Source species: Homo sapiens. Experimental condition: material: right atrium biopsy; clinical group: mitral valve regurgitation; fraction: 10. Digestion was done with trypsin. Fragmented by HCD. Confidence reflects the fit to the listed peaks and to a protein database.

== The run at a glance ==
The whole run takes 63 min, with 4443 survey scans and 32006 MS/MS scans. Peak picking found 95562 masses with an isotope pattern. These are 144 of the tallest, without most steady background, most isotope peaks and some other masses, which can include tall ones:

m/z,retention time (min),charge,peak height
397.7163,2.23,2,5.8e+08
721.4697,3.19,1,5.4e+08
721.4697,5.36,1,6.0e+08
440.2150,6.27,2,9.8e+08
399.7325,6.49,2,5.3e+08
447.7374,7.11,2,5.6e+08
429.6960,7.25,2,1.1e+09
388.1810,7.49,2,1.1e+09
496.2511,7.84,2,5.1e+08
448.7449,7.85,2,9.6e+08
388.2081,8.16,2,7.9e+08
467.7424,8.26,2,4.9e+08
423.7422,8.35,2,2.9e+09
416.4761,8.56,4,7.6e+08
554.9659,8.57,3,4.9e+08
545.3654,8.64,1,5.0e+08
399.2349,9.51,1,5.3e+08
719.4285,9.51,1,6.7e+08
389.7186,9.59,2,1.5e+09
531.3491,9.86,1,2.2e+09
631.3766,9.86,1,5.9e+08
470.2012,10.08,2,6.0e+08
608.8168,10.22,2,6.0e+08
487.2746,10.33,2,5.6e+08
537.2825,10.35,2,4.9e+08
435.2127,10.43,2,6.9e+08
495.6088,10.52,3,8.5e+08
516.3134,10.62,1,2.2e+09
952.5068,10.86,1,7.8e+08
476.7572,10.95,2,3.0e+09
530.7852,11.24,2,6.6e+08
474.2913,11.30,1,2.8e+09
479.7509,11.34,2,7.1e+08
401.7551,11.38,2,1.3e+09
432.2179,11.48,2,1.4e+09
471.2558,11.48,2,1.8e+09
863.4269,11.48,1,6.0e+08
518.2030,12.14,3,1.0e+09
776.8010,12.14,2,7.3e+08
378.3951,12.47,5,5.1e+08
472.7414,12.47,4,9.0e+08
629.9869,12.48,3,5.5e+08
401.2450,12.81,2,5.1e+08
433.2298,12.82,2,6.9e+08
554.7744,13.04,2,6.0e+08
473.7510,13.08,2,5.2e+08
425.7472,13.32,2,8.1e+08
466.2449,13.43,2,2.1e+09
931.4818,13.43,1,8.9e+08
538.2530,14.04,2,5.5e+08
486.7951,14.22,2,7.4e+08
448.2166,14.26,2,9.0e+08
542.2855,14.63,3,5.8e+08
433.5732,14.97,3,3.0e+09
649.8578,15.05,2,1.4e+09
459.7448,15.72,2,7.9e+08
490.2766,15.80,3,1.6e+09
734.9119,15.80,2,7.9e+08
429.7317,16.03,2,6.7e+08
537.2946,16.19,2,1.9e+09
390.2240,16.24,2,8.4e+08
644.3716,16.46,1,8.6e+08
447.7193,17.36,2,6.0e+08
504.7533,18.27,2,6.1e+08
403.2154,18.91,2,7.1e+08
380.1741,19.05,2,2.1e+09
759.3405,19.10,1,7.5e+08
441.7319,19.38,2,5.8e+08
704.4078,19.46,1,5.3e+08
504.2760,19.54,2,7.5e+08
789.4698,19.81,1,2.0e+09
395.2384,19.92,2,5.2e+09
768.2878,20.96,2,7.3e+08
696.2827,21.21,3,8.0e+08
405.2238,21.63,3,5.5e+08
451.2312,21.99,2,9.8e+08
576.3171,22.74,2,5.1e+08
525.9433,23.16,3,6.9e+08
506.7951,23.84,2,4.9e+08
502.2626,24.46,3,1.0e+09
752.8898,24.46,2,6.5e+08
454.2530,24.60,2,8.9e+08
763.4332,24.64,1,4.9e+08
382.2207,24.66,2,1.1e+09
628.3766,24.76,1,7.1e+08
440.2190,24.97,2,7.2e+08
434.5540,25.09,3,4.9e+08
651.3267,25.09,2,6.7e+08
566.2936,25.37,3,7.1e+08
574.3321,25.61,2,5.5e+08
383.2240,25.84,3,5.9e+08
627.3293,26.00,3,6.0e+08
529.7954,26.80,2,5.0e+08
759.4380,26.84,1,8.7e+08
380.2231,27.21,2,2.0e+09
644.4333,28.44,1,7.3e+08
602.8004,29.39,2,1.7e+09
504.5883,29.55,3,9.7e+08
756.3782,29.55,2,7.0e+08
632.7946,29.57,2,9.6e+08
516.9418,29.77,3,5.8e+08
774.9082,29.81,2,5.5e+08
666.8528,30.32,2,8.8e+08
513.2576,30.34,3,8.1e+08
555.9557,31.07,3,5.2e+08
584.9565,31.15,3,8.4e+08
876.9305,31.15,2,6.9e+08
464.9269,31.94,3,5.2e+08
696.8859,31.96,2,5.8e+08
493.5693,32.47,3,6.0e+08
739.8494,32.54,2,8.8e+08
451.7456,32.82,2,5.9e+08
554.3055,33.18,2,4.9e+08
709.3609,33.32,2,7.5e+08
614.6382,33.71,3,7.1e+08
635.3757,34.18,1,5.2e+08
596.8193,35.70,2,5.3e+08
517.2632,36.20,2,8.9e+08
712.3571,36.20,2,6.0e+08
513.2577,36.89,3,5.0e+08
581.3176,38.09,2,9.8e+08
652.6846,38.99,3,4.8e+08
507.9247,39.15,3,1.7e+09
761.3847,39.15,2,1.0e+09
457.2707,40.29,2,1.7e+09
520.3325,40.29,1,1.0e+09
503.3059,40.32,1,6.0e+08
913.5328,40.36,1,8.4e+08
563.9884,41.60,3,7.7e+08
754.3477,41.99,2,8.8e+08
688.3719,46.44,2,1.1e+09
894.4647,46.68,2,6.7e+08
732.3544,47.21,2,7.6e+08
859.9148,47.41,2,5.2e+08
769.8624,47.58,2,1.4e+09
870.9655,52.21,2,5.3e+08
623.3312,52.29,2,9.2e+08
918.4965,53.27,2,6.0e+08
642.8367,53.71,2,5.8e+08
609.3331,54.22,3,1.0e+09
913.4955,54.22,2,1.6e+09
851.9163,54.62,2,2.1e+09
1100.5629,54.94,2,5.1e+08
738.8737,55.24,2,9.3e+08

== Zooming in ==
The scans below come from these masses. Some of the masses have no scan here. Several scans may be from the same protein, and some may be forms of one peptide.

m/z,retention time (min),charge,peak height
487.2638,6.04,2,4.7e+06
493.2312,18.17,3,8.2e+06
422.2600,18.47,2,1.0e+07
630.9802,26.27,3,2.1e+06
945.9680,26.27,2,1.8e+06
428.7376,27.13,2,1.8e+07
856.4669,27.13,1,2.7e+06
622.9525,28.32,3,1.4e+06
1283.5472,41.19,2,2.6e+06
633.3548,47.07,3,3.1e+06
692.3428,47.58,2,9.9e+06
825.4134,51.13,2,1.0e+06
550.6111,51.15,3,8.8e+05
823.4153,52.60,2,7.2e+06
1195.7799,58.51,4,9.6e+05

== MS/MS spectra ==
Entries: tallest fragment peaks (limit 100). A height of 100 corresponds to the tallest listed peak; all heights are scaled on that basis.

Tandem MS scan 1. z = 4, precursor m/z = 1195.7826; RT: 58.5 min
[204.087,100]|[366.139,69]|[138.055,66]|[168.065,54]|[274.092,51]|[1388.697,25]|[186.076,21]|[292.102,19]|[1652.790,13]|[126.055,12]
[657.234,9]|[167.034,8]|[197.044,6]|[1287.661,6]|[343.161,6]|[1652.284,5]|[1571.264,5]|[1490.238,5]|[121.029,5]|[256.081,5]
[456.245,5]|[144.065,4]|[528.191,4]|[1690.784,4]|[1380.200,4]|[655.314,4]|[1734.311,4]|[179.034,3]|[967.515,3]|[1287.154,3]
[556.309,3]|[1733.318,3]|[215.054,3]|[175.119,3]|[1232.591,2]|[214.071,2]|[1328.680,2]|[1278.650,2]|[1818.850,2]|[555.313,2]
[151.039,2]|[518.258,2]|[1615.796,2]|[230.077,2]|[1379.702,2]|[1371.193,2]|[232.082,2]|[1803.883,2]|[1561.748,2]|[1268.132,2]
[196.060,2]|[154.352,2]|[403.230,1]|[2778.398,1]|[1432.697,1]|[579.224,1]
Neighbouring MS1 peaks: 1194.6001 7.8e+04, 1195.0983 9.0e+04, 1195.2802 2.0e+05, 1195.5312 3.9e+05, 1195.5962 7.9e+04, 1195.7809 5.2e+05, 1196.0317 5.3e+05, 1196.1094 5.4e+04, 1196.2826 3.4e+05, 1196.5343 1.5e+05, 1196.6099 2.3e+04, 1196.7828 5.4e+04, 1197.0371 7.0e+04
Ions assigned: 175.119 is y1 +R | 403.230 is y3 +ID | 518.258 is y4 +D | 655.314 is y5 +H | 1232.591 is y10 | 1432.697 is y12 +SL | 1561.748 is y13 +E | 1690.784 is y14 +E | 1803.883 is y15 +I | 556.309 is b5 | 138.055 is HexNAc fragment | 144.065 is HexNAc fragment | 168.065 is HexNAc-2H2O | 186.076 is HexNAc-H2O | 204.087 is HexNAc | 274.092 is NeuAc-H2O | 292.102 is NeuAc | 366.139 is HexHexNAc | 528.191 is Hex2HexNAc | 657.234 is HexHexNAcNeuAc | 1287.154 is Y0^2+ | 1388.697 is Y1^2+ | 1490.238 is Y2^2+ | 1571.264 is Y3^2+ | 1652.284 is Y4^2+ | 1733.318 is Y5^2+ | 1287.661 is Y0^2+ iso1 | 1652.790 is Y4^2+ iso1
Potential peptides: {"VTQN(+2204.77)LTLIEESLTSEFIHDIDR isolated at M+2": 0.90}
Source protein: Pigment epithelium-derived factor (SERPINF1, P36955)

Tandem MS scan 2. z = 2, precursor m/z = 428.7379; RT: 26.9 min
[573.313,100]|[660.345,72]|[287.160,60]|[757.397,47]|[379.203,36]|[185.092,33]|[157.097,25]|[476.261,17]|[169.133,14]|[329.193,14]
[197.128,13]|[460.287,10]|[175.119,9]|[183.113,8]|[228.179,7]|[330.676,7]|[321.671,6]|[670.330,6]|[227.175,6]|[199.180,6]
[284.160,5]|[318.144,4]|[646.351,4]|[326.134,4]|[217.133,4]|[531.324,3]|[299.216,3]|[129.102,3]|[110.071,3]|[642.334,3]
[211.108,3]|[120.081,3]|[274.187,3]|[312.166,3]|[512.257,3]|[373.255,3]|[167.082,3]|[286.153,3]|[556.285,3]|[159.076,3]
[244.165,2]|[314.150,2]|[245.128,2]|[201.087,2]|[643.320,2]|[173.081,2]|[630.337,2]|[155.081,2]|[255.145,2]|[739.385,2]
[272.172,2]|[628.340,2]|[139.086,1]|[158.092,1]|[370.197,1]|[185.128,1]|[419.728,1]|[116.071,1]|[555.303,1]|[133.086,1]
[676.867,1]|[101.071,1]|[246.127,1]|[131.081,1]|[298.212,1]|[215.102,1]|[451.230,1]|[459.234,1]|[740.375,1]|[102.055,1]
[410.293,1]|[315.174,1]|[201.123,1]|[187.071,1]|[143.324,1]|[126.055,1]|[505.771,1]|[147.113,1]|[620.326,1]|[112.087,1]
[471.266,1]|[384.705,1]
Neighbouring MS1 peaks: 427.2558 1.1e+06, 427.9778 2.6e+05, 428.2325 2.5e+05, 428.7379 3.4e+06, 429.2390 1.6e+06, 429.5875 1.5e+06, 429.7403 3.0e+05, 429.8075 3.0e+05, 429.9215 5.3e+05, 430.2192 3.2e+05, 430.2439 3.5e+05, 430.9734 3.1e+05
Ions assigned: 175.119 is y1 +R | 272.172 is y2 +P | 329.193 is y3 +G | 476.261 is y4 +F | 573.313 is y5 +P | 287.160 is y5^2+ | 660.345 is y6 +S | 330.676 is y6^2+ | 757.397 is y7 +P | 379.203 is y7^2+ | 197.128 is b2 +VP | 284.160 is b3 +S | 158.092 is y1-NH3 | 255.145 is y2-NH3 | 312.166 is y3-NH3 | 459.234 is y4-NH3 | 556.285 is y5-NH3 | 642.334 is y6-H2O | 643.320 is y6-NH3 | 321.671 is y6-H2O^2+ | 739.385 is y7-H2O | 740.375 is y7-NH3 | 370.197 is y7-H2O^2+ | 169.133 is a2 | 419.728 is precursor-H2O^2+ | 155.081 is int. GP | 157.097 is int. PS-CO | 167.082 is int. PS-H2O | 185.092 is int. PS | 217.133 is int. PF-CO | 245.128 is int. PF | 112.087 is imm. R-NH3 | 120.081 is imm. F
Potential peptides: {"VPSPFGPR": 0.99}
Source protein: Myomesin-3 (MYOM3, Q5VTT5)

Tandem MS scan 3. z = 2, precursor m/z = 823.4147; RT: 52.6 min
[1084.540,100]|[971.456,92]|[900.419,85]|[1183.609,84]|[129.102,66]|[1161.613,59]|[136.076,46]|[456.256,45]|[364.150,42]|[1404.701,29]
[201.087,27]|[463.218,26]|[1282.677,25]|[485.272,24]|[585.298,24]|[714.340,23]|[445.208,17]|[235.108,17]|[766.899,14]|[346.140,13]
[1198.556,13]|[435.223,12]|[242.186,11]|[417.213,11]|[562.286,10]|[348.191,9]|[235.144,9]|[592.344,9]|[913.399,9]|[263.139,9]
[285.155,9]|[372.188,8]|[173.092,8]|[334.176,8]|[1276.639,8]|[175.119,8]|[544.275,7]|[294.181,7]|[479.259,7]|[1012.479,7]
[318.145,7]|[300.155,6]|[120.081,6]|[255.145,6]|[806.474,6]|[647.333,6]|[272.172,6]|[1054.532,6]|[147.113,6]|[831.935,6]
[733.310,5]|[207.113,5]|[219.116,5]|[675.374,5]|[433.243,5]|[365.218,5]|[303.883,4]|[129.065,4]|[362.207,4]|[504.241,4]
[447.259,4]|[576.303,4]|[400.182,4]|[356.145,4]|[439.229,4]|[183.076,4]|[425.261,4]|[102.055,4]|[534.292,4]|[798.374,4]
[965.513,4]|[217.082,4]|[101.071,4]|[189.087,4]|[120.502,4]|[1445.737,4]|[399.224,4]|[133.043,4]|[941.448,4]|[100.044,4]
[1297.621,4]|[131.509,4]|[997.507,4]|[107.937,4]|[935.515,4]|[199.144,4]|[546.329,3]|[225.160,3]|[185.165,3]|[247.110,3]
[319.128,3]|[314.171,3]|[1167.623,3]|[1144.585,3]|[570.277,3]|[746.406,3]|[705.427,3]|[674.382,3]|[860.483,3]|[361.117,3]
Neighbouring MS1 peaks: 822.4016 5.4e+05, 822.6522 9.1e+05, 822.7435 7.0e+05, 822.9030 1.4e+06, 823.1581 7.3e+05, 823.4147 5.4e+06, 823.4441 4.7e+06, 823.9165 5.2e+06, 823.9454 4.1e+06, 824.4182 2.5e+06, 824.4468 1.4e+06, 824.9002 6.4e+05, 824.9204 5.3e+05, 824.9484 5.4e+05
Ions assigned: 175.119 is y1 +R | 272.172 is y2 +P | 456.256 is y4 +PS | 585.298 is y5 +E | 714.340 is y6 +E | 900.419 is y7 +W | 971.456 is y8 +A | 1084.540 is y9 +L | 1183.609 is y10 +V | 1282.677 is y11 +V | 1445.737 is y12 +Y | 201.087 is b2 +EA | 364.150 is b3 +Y | 463.218 is b4 +V | 562.286 is b5 +V | 675.374 is b6 +L | 746.406 is b7 +A | 255.145 is y2-NH3 | 439.229 is y4-NH3 | 183.076 is b2-H2O | 346.140 is b3-H2O | 445.208 is b4-H2O | 544.275 is b5-H2O | 102.055 is a1 | 173.092 is a2 | 435.223 is a4 | 534.292 is a5 | 199.144 is int. VV | 207.113 is int. AY-CO | 235.108 is int. AY | 235.144 is int. YV-CO | 263.139 is int. YV | 334.176 is int. AYV | 356.145 is int. EEP | 362.207 is int. YVV | 433.243 is int. AYVV | 136.076 is imm. Y
Potential peptides: {"EAYVVLAWEEPSPR": 0.99}
Source protein: Myomesin-3 (MYOM3, Q5VTT5)
Likely interfering peptide: LKGADPEETILNAFK, charge 2, m/z 823.44; its peaks: 147.113 is y1 | 242.186 is b2 | 294.181 is y2 | 365.218 is y3 | 479.259 is y4 | 485.272 is b5 | 592.344 is y5 | 705.427 is y6 | 806.474 is y7 | 935.515 is y8 | 1054.532 is b10 | 1161.613 is y10 | 1167.623 is b11 | 1276.639 is y11 | 1404.701 is y13

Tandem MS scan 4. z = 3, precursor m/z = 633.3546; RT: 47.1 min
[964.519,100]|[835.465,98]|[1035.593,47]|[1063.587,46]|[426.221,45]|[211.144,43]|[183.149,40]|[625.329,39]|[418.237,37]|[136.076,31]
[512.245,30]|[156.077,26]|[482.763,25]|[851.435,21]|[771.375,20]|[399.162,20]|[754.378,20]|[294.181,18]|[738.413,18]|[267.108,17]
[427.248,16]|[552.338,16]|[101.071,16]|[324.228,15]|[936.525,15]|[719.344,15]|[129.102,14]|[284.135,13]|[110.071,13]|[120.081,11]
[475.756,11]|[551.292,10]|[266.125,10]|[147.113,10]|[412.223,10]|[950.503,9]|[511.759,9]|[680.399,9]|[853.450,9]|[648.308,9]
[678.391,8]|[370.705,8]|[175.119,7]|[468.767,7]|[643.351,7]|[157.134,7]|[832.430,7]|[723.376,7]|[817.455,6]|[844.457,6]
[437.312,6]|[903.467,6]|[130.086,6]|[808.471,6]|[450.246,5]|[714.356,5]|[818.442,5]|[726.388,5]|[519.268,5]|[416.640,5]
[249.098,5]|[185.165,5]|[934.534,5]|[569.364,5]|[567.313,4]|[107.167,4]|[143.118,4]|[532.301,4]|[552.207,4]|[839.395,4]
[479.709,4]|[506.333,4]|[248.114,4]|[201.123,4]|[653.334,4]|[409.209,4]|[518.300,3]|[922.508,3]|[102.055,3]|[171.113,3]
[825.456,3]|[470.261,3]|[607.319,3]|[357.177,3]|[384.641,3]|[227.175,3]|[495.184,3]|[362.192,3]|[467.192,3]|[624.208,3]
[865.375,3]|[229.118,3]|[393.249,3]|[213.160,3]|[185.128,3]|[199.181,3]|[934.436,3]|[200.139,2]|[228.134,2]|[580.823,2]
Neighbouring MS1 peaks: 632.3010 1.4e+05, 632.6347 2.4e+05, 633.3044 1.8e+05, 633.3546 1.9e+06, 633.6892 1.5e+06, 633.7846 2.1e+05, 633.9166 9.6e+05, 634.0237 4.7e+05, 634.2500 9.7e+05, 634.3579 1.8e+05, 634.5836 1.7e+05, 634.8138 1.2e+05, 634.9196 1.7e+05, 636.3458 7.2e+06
Ions assigned: 156.077 is y1 +H | 284.135 is y2 +Q | 399.162 is y3 +D | 512.245 is y4 +L | 625.329 is y5 +I | 738.413 is y6 +L | 835.465 is y7 +P | 418.237 is y7^2+ | 934.534 is y8 +V | 567.313 is y10^2+ +AQ | 844.457 is y15^2+ | 211.144 is b2 +LP | 678.391 is b6 | 964.519 is b9 +SAQ | 482.763 is b9^2+ | 1063.587 is b10 +V | 532.301 is b10^2+ | 580.823 is b11^2+ +P | 266.125 is y2-H2O | 267.108 is y2-NH3 | 248.114 is y4-NH3^2+ | 607.319 is y5-H2O | 817.455 is y7-H2O | 183.149 is a2 | 936.525 is a9 | 1035.593 is a10 | 199.181 is int. LI-CO | 200.139 is int. QV-CO | 201.123 is int. LD-CO | 227.175 is int. LI | 228.134 is int. QV | 229.118 is int. LD | 324.228 is int. PLI | 357.177 is int. LDQ | 437.312 is int. PLIL | 470.261 is int. ILDQ | 552.338 is int. PLILD | 680.399 is int. PLILDQ | 101.071 is imm. Q | 110.071 is imm. H
Potential peptides: {"LPPRVDSAQVPLILDQH": 0.99}
Source protein: Alpha-sarcoglycan (SGCA, Q16586)

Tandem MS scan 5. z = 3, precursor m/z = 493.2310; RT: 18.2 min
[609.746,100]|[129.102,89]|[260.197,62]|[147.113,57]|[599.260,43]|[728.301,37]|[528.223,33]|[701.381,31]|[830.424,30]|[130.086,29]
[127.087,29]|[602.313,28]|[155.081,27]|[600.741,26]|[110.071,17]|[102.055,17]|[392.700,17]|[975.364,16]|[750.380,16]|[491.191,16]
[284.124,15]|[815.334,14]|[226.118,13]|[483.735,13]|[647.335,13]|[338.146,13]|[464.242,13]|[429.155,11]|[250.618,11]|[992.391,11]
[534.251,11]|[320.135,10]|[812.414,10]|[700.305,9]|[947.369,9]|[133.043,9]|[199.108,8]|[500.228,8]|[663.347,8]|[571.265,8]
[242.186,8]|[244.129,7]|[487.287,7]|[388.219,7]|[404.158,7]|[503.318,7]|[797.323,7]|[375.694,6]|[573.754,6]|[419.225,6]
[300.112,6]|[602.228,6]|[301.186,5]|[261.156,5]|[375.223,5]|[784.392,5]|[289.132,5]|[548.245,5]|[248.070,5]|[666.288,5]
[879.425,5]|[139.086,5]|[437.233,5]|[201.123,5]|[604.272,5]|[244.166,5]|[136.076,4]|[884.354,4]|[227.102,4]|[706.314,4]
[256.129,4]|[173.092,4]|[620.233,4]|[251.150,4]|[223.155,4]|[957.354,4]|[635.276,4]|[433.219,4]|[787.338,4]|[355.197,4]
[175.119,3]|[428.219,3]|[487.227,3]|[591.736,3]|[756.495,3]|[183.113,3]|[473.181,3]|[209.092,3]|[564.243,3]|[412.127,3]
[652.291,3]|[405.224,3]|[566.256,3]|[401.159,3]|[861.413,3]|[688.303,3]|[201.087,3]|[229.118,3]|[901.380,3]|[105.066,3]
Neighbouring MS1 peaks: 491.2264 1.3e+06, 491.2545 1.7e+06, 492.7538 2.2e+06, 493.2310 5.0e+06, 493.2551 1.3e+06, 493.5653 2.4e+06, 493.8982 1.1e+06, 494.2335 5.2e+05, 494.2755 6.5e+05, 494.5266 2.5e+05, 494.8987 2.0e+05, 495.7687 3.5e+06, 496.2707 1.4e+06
Ions assigned: 147.113 is y1 +K | 260.197 is y2 +I | 375.223 is y3 +D | 503.318 is y4 +K | 663.347 is y5 +C(+57.02) | 750.380 is y6 +S | 375.694 is y6^2+ | 879.425 is y7 +E | 300.112 is b2 +C(+39.99)R | 429.155 is b3 +E | 528.223 is b4 +V | 599.260 is b5 +A | 728.301 is b6 +E | 815.334 is b7 +S | 975.364 is b8 +C(+57.02) | 609.746 is b10^2+ +KD | 666.288 is b11^2+ +I | 129.102 is y1-H2O | 130.086 is y1-NH3 | 242.186 is y2-H2O | 861.413 is y7-H2O | 412.127 is b3-NH3 | 797.323 is b7-H2O | 957.354 is b8-H2O | 600.741 is b10-H2O^2+ | 401.159 is a3 | 500.228 is a4 | 571.265 is a5 | 700.305 is a6 | 787.338 is a7 | 947.369 is a8 | 487.227 is precursor-H2O^3+ | 173.092 is int. AE-CO | 201.087 is int. AE | 201.123 is int. EV-CO | 229.118 is int. EV | 244.129 is int. KD | 248.070 is int. SC(+57.02) | 289.132 is int. C(+57.02)K | 404.158 is int. C(+57.02)KD | 491.191 is int. SC(+57.02)KD | 102.055 is imm. E | 133.043 is imm. C(cam)
Potential peptides: {"C(+39.99)REVAESC(+57.02)KDIK": 0.75}
Source protein: Isocitrate dehydrogenase [NAD] subunit alpha, mitochondrial (IDH3A, P50213), if the peptide is right

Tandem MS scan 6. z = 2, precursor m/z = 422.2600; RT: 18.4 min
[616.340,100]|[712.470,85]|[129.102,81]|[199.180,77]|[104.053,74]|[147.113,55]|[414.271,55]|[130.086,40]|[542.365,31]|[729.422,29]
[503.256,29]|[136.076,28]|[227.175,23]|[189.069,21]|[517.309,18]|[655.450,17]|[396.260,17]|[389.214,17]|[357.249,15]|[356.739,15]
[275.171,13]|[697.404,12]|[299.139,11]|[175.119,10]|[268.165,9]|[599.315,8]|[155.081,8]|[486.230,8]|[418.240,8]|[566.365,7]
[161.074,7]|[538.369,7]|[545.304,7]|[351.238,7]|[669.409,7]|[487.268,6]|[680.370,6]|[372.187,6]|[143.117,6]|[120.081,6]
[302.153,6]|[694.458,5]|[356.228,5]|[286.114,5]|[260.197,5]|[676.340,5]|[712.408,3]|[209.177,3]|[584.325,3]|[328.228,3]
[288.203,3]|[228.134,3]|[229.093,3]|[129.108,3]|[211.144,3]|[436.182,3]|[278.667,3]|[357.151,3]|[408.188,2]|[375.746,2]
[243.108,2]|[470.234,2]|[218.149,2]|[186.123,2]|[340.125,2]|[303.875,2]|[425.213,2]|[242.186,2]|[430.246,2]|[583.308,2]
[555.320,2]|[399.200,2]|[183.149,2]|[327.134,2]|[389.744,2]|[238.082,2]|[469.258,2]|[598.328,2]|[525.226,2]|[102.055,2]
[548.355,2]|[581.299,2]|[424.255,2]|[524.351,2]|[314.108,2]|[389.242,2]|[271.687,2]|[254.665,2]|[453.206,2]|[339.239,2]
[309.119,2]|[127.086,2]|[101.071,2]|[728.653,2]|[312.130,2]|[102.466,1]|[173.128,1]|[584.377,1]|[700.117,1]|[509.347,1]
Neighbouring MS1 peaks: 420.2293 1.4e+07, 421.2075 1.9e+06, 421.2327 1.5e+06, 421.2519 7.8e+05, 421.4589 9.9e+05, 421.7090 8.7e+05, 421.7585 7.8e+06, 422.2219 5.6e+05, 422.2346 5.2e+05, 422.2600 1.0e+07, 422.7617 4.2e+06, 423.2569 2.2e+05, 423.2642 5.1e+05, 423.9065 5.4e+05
Ions assigned: 147.113 is y1 +K | 260.197 is y2 +L | 357.249 is y3 +P | 414.271 is y4 +G | 542.365 is y5 +K | 271.687 is y5^2+ | 655.450 is y6 +L | 328.228 is y6^2+ | 712.470 is y7 +G | 356.739 is y7^2+ | 189.069 is b2 +MG | 302.153 is b3 +L | 430.246 is b4 +K | 487.268 is b5 +G | 584.325 is b6 +P | 697.404 is b7 +L | 129.102 is y1-H2O | 130.086 is y1-NH3 | 242.186 is y2-H2O | 339.239 is y3-H2O | 396.260 is y4-H2O | 469.258 is b5-H2O | 161.074 is a2 | 669.409 is a7 | 127.086 is int. GP-CO | 155.081 is int. GP | 183.149 is int. PL-CO | 186.123 is int. KG | 211.144 is int. PL | 268.165 is int. GPL | 356.228 is int. GLKG | 104.053 is imm. M
Potential peptides: {"MGLKGPLK": 0.99}
Source protein: Isocitrate dehydrogenase [NAD] subunit alpha, mitochondrial (IDH3A, P50213)

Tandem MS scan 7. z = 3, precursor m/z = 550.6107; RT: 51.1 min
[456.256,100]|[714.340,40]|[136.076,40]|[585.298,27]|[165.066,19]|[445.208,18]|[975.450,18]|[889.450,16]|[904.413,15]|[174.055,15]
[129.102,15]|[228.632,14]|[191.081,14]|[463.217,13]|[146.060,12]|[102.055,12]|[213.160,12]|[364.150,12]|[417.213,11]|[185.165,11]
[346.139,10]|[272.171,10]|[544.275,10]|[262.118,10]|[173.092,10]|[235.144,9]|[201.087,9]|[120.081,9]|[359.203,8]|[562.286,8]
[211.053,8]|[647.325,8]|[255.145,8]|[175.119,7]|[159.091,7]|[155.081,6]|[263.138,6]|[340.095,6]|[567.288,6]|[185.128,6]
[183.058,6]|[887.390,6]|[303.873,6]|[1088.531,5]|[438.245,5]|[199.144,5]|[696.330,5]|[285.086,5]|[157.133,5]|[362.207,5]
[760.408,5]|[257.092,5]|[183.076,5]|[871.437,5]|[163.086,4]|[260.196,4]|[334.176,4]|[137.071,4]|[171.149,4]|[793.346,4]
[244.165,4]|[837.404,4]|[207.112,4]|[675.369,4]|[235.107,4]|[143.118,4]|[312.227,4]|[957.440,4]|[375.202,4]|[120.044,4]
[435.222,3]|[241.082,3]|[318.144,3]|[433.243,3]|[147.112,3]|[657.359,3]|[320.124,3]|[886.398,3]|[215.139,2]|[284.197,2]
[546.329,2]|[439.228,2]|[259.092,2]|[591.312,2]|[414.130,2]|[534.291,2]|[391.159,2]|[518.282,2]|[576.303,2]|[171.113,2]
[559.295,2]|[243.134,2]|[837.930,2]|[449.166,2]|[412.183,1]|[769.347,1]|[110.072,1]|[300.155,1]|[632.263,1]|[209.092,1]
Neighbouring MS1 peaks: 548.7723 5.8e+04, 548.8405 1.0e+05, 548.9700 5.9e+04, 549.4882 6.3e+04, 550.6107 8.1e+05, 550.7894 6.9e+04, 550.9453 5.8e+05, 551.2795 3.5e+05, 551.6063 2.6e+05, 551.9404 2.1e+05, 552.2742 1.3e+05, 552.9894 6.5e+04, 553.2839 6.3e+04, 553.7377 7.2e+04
Compared with scan 3, the neutral mass is about 4.00 Da heavier. Recurring here: scan 3's b4, b5, b6, y1, y2, y4, y5 and y6. Moved by the same mass: scan 3's y7 to 904.413, y8 to 975.450, y9 to 1088.531.
Ions assigned: 175.119 is y1 +R | 272.171 is y2 +P | 359.203 is y3 +S | 456.256 is y4 +P | 228.632 is y4^2+ | 585.298 is y5 +E | 714.340 is y6 +E | 904.413 is y7 +W(+3.99) | 975.450 is y8 +A | 1088.531 is y9 +L | 201.087 is b2 +EA | 364.150 is b3 +Y | 463.217 is b4 +V | 562.286 is b5 +V | 675.369 is b6 +L | 255.145 is y2-NH3 | 438.245 is y4-H2O | 439.228 is y4-NH3 | 567.288 is y5-H2O | 696.330 is y6-H2O | 886.398 is y7-H2O | 887.390 is y7-NH3 | 957.440 is y8-H2O | 183.076 is b2-H2O | 346.139 is b3-H2O | 445.208 is b4-H2O | 544.275 is b5-H2O | 657.359 is b6-H2O | 102.055 is a1 | 173.092 is a2 | 435.222 is a4 | 534.291 is a5 | 157.133 is int. LA-CO | 171.149 is int. VV-CO | 185.128 is int. LA | 185.165 is int. VL-CO | 199.144 is int. VV | 207.112 is int. AY-CO | 213.160 is int. VL | 235.107 is int. AY | 235.144 is int. YV-CO | 241.082 is int. EE-H2O | 259.092 is int. EE | 262.118 is int. AW(+3.99) | 263.138 is int. YV | 284.197 is int. VLA | 312.227 is int. VVL | 320.124 is int. W(+3.99)E | 334.176 is int. AYV | 362.207 is int. YVV | 375.202 is int. LAW(+3.99) | 391.159 is int. AW(+3.99)E | 433.243 is int. AYVV | 449.166 is int. W(+3.99)EE | 136.076 is imm. Y | 159.091 is imm. W
Potential peptides: {"EAYVVLAW(+3.99)EEPSPR": 0.90}
Source protein: Myomesin-3 (MYOM3, Q5VTT5)

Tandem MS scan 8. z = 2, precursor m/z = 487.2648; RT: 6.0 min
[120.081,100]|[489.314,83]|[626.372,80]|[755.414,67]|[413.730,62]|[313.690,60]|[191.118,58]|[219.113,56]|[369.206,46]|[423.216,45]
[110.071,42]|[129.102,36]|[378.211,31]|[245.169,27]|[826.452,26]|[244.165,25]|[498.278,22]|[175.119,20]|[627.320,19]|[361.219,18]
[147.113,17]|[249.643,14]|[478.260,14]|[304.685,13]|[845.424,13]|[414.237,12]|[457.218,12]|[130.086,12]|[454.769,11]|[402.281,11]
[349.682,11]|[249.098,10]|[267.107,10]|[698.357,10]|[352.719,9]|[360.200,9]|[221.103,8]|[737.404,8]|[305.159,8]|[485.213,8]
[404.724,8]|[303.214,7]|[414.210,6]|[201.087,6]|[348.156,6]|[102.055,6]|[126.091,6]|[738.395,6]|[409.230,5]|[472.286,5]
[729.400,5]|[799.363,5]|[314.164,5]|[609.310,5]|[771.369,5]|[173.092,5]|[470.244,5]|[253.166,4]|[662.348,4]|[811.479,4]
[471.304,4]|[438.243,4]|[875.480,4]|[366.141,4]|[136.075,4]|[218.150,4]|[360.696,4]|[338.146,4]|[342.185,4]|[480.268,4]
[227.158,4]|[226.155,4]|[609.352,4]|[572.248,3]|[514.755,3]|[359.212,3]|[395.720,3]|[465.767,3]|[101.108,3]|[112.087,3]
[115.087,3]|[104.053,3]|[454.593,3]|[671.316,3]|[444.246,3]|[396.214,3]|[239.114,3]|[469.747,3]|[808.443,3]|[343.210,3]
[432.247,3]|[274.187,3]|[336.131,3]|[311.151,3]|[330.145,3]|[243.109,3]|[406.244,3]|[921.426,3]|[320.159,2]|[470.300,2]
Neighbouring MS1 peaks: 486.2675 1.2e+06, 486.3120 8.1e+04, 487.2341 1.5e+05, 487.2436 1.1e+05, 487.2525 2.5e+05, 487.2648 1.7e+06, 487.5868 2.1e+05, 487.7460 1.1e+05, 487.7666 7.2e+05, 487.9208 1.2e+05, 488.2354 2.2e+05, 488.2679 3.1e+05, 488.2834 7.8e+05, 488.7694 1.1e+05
Ions assigned: 147.113 is y1 +K | 303.214 is y2 +R | 402.281 is y3 +V | 489.314 is y4 +S | 626.372 is y5 +H | 313.690 is y5^2+ | 755.414 is y6 +E | 378.211 is y6^2+ | 826.452 is y7 +A | 413.730 is y7^2+ | 219.113 is b2 +FA | 348.156 is b3 +E | 485.213 is b4 +H | 243.109 is b4^2+ | 572.248 is b5 +S | 671.316 is b6 +V | 414.210 is b7^2+ +R | 129.102 is y1-H2O | 130.086 is y1-NH3 | 471.304 is y4-H2O | 472.286 is y4-NH3 | 609.352 is y5-NH3 | 304.685 is y5-H2O^2+ | 737.404 is y6-H2O | 738.395 is y6-NH3 | 369.206 is y6-H2O^2+ | 808.443 is y7-H2O | 404.724 is y7-H2O^2+ | 330.145 is b3-H2O | 191.118 is a2 | 320.159 is a3 | 457.218 is a4 | 478.260 is precursor-H2O^2+ | 173.092 is int. AE-CO | 201.087 is int. AE | 239.114 is int. EH-CO | 249.098 is int. EH-H2O | 267.107 is int. EH | 338.146 is int. AEH | 343.210 is int. SVR | 480.268 is int. HSVR | 101.108 is imm. K | 102.055 is imm. E | 110.071 is imm. H | 112.087 is imm. R-NH3 | 120.081 is imm. F
Potential peptides: {"FAEHSVRK": 0.99}
Source protein: Evolutionarily conserved signaling intermediate in Toll pathway, mitochondrial (ECSIT, Q9BQ95)

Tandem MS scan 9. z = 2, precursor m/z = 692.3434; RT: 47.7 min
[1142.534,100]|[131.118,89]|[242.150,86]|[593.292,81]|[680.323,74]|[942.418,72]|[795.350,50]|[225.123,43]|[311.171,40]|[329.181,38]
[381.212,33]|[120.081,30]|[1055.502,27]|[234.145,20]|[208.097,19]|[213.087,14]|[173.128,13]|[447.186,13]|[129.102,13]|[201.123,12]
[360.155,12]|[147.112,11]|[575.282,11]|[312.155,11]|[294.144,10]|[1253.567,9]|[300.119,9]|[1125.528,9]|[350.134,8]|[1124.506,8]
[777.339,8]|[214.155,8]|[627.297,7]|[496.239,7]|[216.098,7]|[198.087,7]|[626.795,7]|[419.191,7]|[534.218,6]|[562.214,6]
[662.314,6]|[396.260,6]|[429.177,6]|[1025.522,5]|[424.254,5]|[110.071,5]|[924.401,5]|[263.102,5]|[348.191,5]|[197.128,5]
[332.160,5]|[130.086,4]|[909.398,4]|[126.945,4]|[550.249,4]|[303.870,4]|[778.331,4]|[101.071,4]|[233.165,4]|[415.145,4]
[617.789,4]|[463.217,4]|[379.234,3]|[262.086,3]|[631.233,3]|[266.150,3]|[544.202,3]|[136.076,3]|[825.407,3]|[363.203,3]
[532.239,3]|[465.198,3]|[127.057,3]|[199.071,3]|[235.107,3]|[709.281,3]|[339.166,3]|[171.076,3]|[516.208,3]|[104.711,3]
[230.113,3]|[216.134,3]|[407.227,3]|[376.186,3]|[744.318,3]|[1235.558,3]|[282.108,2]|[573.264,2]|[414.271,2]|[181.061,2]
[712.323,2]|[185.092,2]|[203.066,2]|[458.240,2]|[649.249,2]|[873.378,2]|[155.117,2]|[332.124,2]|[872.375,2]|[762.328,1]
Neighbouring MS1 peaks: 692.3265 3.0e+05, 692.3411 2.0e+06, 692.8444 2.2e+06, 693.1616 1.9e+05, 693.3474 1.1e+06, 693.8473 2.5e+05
Ions assigned: 147.112 is y1 +K | 234.145 is y2 +S | 381.212 is y3 +F | 496.239 is y4 +D | 593.292 is y5 +P | 680.323 is y6 +S | 795.350 is y7 +D | 942.418 is y8 +F | 1055.502 is y9 +L | 1142.534 is y10 +S | 242.150 is b2 +LQ | 329.181 is b3 +S | 129.102 is y1-H2O | 130.086 is y1-NH3 | 216.134 is y2-H2O | 363.203 is y3-H2O | 575.282 is y5-H2O | 662.314 is y6-H2O | 777.339 is y7-H2O | 778.331 is y7-NH3 | 924.401 is y8-H2O | 1253.567 is y11-NH3 | 626.795 is y11-H2O^2+ | 225.123 is b2-NH3 | 311.171 is b3-H2O | 312.155 is b3-NH3 | 424.254 is b4-H2O | 214.155 is a2 | 173.128 is int. SL-CO | 185.092 is int. SP | 198.087 is int. QS-H2O | 201.123 is int. SL | 203.066 is int. DS | 213.087 is int. PD | 216.098 is int. QS | 235.107 is int. FS | 263.102 is int. FD | 282.108 is int. DSP-H2O | 300.119 is int. DSP | 332.124 is int. FDS-H2O | 348.191 is int. SLF | 350.134 is int. FDS | 360.155 is int. PDF | 376.186 is int. LFD | 415.145 is int. DSPD | 447.186 is int. FDSP | 463.217 is int. SLFD | 101.071 is imm. Q | 120.081 is imm. F | 627.297 is y11-H2O^2+ iso1
Potential peptides: {"LQSLFDSPDFSK": 0.99}
Source protein: Pigment epithelium-derived factor (SERPINF1, P36955)

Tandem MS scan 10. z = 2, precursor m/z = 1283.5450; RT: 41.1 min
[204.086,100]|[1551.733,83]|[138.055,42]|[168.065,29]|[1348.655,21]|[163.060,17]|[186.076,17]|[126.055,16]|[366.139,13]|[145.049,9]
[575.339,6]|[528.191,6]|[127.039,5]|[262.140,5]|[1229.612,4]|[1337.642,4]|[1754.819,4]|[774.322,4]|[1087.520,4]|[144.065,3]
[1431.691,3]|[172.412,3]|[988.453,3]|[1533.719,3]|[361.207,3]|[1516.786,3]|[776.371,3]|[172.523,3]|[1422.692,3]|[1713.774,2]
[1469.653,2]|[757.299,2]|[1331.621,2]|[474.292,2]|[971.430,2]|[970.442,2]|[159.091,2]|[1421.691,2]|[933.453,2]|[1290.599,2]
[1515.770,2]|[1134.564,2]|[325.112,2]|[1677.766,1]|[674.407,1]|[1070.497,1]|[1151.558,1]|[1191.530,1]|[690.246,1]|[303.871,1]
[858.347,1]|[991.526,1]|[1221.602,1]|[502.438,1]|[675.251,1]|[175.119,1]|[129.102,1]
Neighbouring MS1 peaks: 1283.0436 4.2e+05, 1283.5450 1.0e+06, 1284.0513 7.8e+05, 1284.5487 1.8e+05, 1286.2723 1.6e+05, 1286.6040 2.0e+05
Ions assigned: 262.140 is y2 +DK | 361.207 is y3 +V | 474.292 is y4 +L | 575.339 is y5 +T | 674.407 is y6 +V | 1134.564 is y9 +WC(+57.02)N | 675.251 is b5 | 774.322 is b6 +V | 988.453 is b8 +TL | 1087.520 is b9 +V | 129.102 is y1-H2O | 757.299 is b6-NH3 | 858.347 is b7-NH3 | 970.442 is b8-H2O | 971.430 is b8-NH3 | 1070.497 is b9-NH3 | 138.055 is HexNAc fragment | 144.065 is HexNAc fragment | 168.065 is HexNAc-2H2O | 186.076 is HexNAc-H2O | 204.086 is HexNAc | 366.139 is HexHexNAc | 528.191 is Hex2HexNAc | 776.371 is Y1^2+ | 1348.655 is Y0 | 1551.733 is Y1 | 1754.819 is Y2 | 159.091 is imm. W
Potential peptides: {"VDWC(+57.02)N(+1216.42)VTLVDK isolated at M+1": 0.90}
Source protein: Alpha-sarcoglycan (SGCA, Q16586)

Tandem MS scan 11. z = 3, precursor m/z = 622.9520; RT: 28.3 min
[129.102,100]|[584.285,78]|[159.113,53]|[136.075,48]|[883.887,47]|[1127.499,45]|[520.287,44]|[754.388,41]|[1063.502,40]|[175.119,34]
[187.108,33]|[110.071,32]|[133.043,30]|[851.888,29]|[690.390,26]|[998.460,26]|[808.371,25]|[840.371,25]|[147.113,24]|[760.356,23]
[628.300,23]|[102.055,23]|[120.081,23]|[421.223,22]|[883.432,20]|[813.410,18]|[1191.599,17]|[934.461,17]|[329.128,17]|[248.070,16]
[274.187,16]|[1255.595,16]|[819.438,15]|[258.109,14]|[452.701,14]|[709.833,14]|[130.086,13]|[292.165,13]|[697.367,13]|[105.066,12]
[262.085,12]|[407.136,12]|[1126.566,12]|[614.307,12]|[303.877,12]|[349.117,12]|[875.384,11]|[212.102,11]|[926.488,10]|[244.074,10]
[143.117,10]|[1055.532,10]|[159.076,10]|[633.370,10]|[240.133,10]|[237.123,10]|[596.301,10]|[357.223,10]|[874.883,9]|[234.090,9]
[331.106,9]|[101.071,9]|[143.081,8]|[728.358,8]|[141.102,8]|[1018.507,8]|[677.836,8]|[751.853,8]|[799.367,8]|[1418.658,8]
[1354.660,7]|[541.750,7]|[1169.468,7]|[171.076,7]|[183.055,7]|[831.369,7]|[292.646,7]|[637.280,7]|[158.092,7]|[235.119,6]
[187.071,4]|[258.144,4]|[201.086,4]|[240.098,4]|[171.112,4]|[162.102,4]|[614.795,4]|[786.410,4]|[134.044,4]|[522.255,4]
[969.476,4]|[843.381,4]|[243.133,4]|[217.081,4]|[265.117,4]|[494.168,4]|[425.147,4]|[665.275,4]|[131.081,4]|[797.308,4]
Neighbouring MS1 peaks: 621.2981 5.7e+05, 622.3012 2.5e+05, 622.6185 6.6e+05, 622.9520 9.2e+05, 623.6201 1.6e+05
Ions assigned: 175.119 is y1 +R | 274.187 is y2 +V | 421.223 is y3 +M(+15.99) | 584.285 is y4 +Y | 292.646 is y4^2+ | 697.367 is y5 +L | 754.388 is y6 +G | 883.432 is y7 +E | 998.460 is y8 +D | 1127.499 is y9 +E | 1255.595 is y10 +K | 628.300 is y10^2+ | 1418.658 is y11 +Y | 709.833 is y11^2+ | 760.356 is y12^2+ +T | 840.371 is y13^2+ +C(+57.02) | 883.887 is y14^2+ +S | 187.108 is b2 +VS | 1169.468 is b10 | 158.092 is y1-NH3 | 357.223 is y3-CH4SO | 520.287 is y4-CH4SO | 633.370 is y5-CH4SO | 690.390 is y6-CH4SO | 819.438 is y7-CH4SO | 934.461 is y8-CH4SO | 1063.502 is y9-CH4SO | 1191.599 is y10-CH4SO | 596.301 is y10-CH4SO^2+ | 1354.660 is y11-CH4SO | 677.836 is y11-CH4SO^2+ | 728.358 is y12-CH4SO^2+ | 808.371 is y13-CH4SO^2+ | 831.369 is y13-H2O^2+ | 851.888 is y14-CH4SO^2+ | 874.883 is y14-H2O^2+ | 329.128 is b3-H2O | 159.113 is a2 | 143.117 is int. GL-CO | 159.076 is int. EG-CO | 171.112 is int. GL | 187.071 is int. EG | 234.090 is int. C(+57.02)T-CO | 237.123 is int. TY-CO | 240.133 is int. KE-H2O | 244.074 is int. C(+57.02)T-H2O | 248.070 is int. SC(+57.02) | 258.144 is int. KE | 262.085 is int. C(+57.02)T | 265.117 is int. TY | 292.165 is int. YK | 331.106 is int. SC(+57.02)T-H2O | 349.117 is int. SC(+57.02)T | 407.136 is int. C(+57.02)TY-H2O | 425.147 is int. C(+57.02)TY | 522.255 is int. TYKE | 102.055 is imm. E | 133.043 is imm. C(cam) | 136.075 is imm. Y | 134.044 is imm. C(cam) iso1 | 875.384 is y14-H2O^2+ iso1
Potential peptides: {"VSC(+57.02)TYKEDEGLYM(+15.99)VR isolated at M+1": 0.99}
Source protein: Myomesin-3 (MYOM3, Q5VTT5)

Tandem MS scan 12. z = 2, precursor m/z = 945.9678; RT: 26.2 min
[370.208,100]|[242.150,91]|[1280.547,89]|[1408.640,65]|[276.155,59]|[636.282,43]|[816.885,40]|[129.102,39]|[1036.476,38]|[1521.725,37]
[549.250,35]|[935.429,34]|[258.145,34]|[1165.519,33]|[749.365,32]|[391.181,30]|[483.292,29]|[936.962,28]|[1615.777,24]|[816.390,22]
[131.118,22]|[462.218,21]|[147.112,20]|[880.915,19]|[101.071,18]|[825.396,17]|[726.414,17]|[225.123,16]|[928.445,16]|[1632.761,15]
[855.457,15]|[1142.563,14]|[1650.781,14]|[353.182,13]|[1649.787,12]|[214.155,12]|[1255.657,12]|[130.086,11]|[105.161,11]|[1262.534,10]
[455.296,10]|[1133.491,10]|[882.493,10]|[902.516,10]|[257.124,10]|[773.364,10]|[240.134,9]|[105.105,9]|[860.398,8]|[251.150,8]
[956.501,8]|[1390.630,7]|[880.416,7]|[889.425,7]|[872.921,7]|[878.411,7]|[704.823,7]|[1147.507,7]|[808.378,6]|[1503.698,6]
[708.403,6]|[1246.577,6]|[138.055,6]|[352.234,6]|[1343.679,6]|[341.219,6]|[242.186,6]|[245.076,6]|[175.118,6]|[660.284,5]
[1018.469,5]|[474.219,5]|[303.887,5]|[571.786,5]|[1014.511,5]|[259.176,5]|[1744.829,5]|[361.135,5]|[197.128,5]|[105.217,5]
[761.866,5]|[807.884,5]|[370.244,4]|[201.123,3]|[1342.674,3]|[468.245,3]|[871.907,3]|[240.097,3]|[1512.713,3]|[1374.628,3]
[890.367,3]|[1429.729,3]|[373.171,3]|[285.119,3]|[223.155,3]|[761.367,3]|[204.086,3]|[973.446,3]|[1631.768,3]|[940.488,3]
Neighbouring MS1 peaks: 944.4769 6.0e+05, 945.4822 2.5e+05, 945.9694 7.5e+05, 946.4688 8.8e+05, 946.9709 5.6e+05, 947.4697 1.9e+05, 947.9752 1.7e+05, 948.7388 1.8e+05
Ions assigned: 147.112 is y1 +K | 276.155 is y2 +E | 391.181 is y3 +D | 462.218 is y4 +A | 549.250 is y5 +S | 636.282 is y6 +S | 749.365 is y7 +L | 878.411 is y8 +E | 935.429 is y9 +G | 1036.476 is y10 +T | 1165.519 is y11 +E | 1280.547 is y12 +D | 1408.640 is y13 +K | 704.823 is y13^2+ | 1521.725 is y14 +L | 761.367 is y14^2+ | 1649.787 is y15 +Q | 825.396 is y15^2+ | 889.425 is y16^2+ +Q | 242.150 is b2 +LQ | 370.208 is b3 +Q | 483.292 is b4 +L | 726.414 is b6 +KD | 855.457 is b7 +E | 956.501 is b8 +T | 1142.563 is b10 +GE | 571.786 is b10^2+ | 1255.657 is b11 +L | 1342.674 is b12 +S | 1615.777 is b15 +SAD | 1744.829 is b16 +E | 872.921 is b16^2+ | 129.102 is y1-H2O | 130.086 is y1-NH3 | 258.145 is y2-H2O | 373.171 is y3-H2O | 860.398 is y8-H2O | 1018.469 is y10-H2O | 1147.507 is y11-H2O | 1262.534 is y12-H2O | 1390.630 is y13-H2O | 1631.768 is y15-H2O | 1632.761 is y15-NH3 | 816.390 is y15-H2O^2+ | 816.885 is y15-NH3^2+ | 880.416 is y16-H2O^2+ | 880.915 is y16-NH3^2+ | 225.123 is b2-NH3 | 353.182 is b3-NH3 | 708.403 is b6-H2O | 214.155 is a2 | 455.296 is a4 | 936.962 is precursor-H2O^2+ | 201.123 is int. LS | 242.186 is int. LK | 245.076 is int. DE | 257.124 is int. QQ | 361.135 is int. SSAD | 370.244 is int. QLK | 474.219 is int. KDET | 101.071 is imm. Q | 761.866 is y14^2+ iso1 | 1650.781 is y15 iso1
Potential peptides: {"LQQLKDETGELSSADEK": 0.99}
Source protein: Regulator of nonsense transcripts 1 (UPF1, Q92900)

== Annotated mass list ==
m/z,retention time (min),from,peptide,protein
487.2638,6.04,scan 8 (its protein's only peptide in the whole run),FAEHSVRK,ECSIT (rests on one peptide)
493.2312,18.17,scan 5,C(+39.99)REVAESC(+57.02)KDIK (uncertain),"IDH3A, if the peptide is right"
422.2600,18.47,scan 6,MGLKGPLK,IDH3A
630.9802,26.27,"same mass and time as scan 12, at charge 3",LQQLKDETGELSSADEK,UPF1
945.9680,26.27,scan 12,LQQLKDETGELSSADEK,UPF1
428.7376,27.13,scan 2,VPSPFGPR,MYOM3
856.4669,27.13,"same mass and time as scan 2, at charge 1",VPSPFGPR,MYOM3
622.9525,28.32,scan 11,VSC(+57.02)TYKEDEGLYM(+15.99)VR isolated at M+1,MYOM3
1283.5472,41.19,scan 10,VDWC(+57.02)N(+1216.42)VTLVDK isolated at M+1,SGCA
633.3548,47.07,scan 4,LPPRVDSAQVPLILDQH,SGCA
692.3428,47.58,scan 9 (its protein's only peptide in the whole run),LQSLFDSPDFSK,SERPINF1 (rests on one peptide)
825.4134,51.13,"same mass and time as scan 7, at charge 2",EAYVVLAW(+3.99)EEPSPR,MYOM3
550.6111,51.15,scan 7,EAYVVLAW(+3.99)EEPSPR,MYOM3
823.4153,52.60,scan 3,EAYVVLAWEEPSPR,MYOM3
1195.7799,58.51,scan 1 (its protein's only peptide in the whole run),VTQN(+2204.77)LTLIEESLTSEFIHDIDR isolated at M+2,SERPINF1 (rests on one peptide)

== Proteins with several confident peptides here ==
- Scans 1 and 9: 2 peptides of Pigment epithelium-derived factor (SERPINF1, P36955). These scans cover residues 282-303 and 334-345 of its 418 residues.
- Scans 2, 3, 7 and 11: 3 peptides of Myomesin-3 (MYOM3, Q5VTT5). These scans cover residues 332-354 and 514-527 of its 1437 residues.
- Scans 4 and 10: 2 peptides of Alpha-sarcoglycan (SGCA, Q16586). These scans cover residues 242-252 and 371-387 of its 387 residues.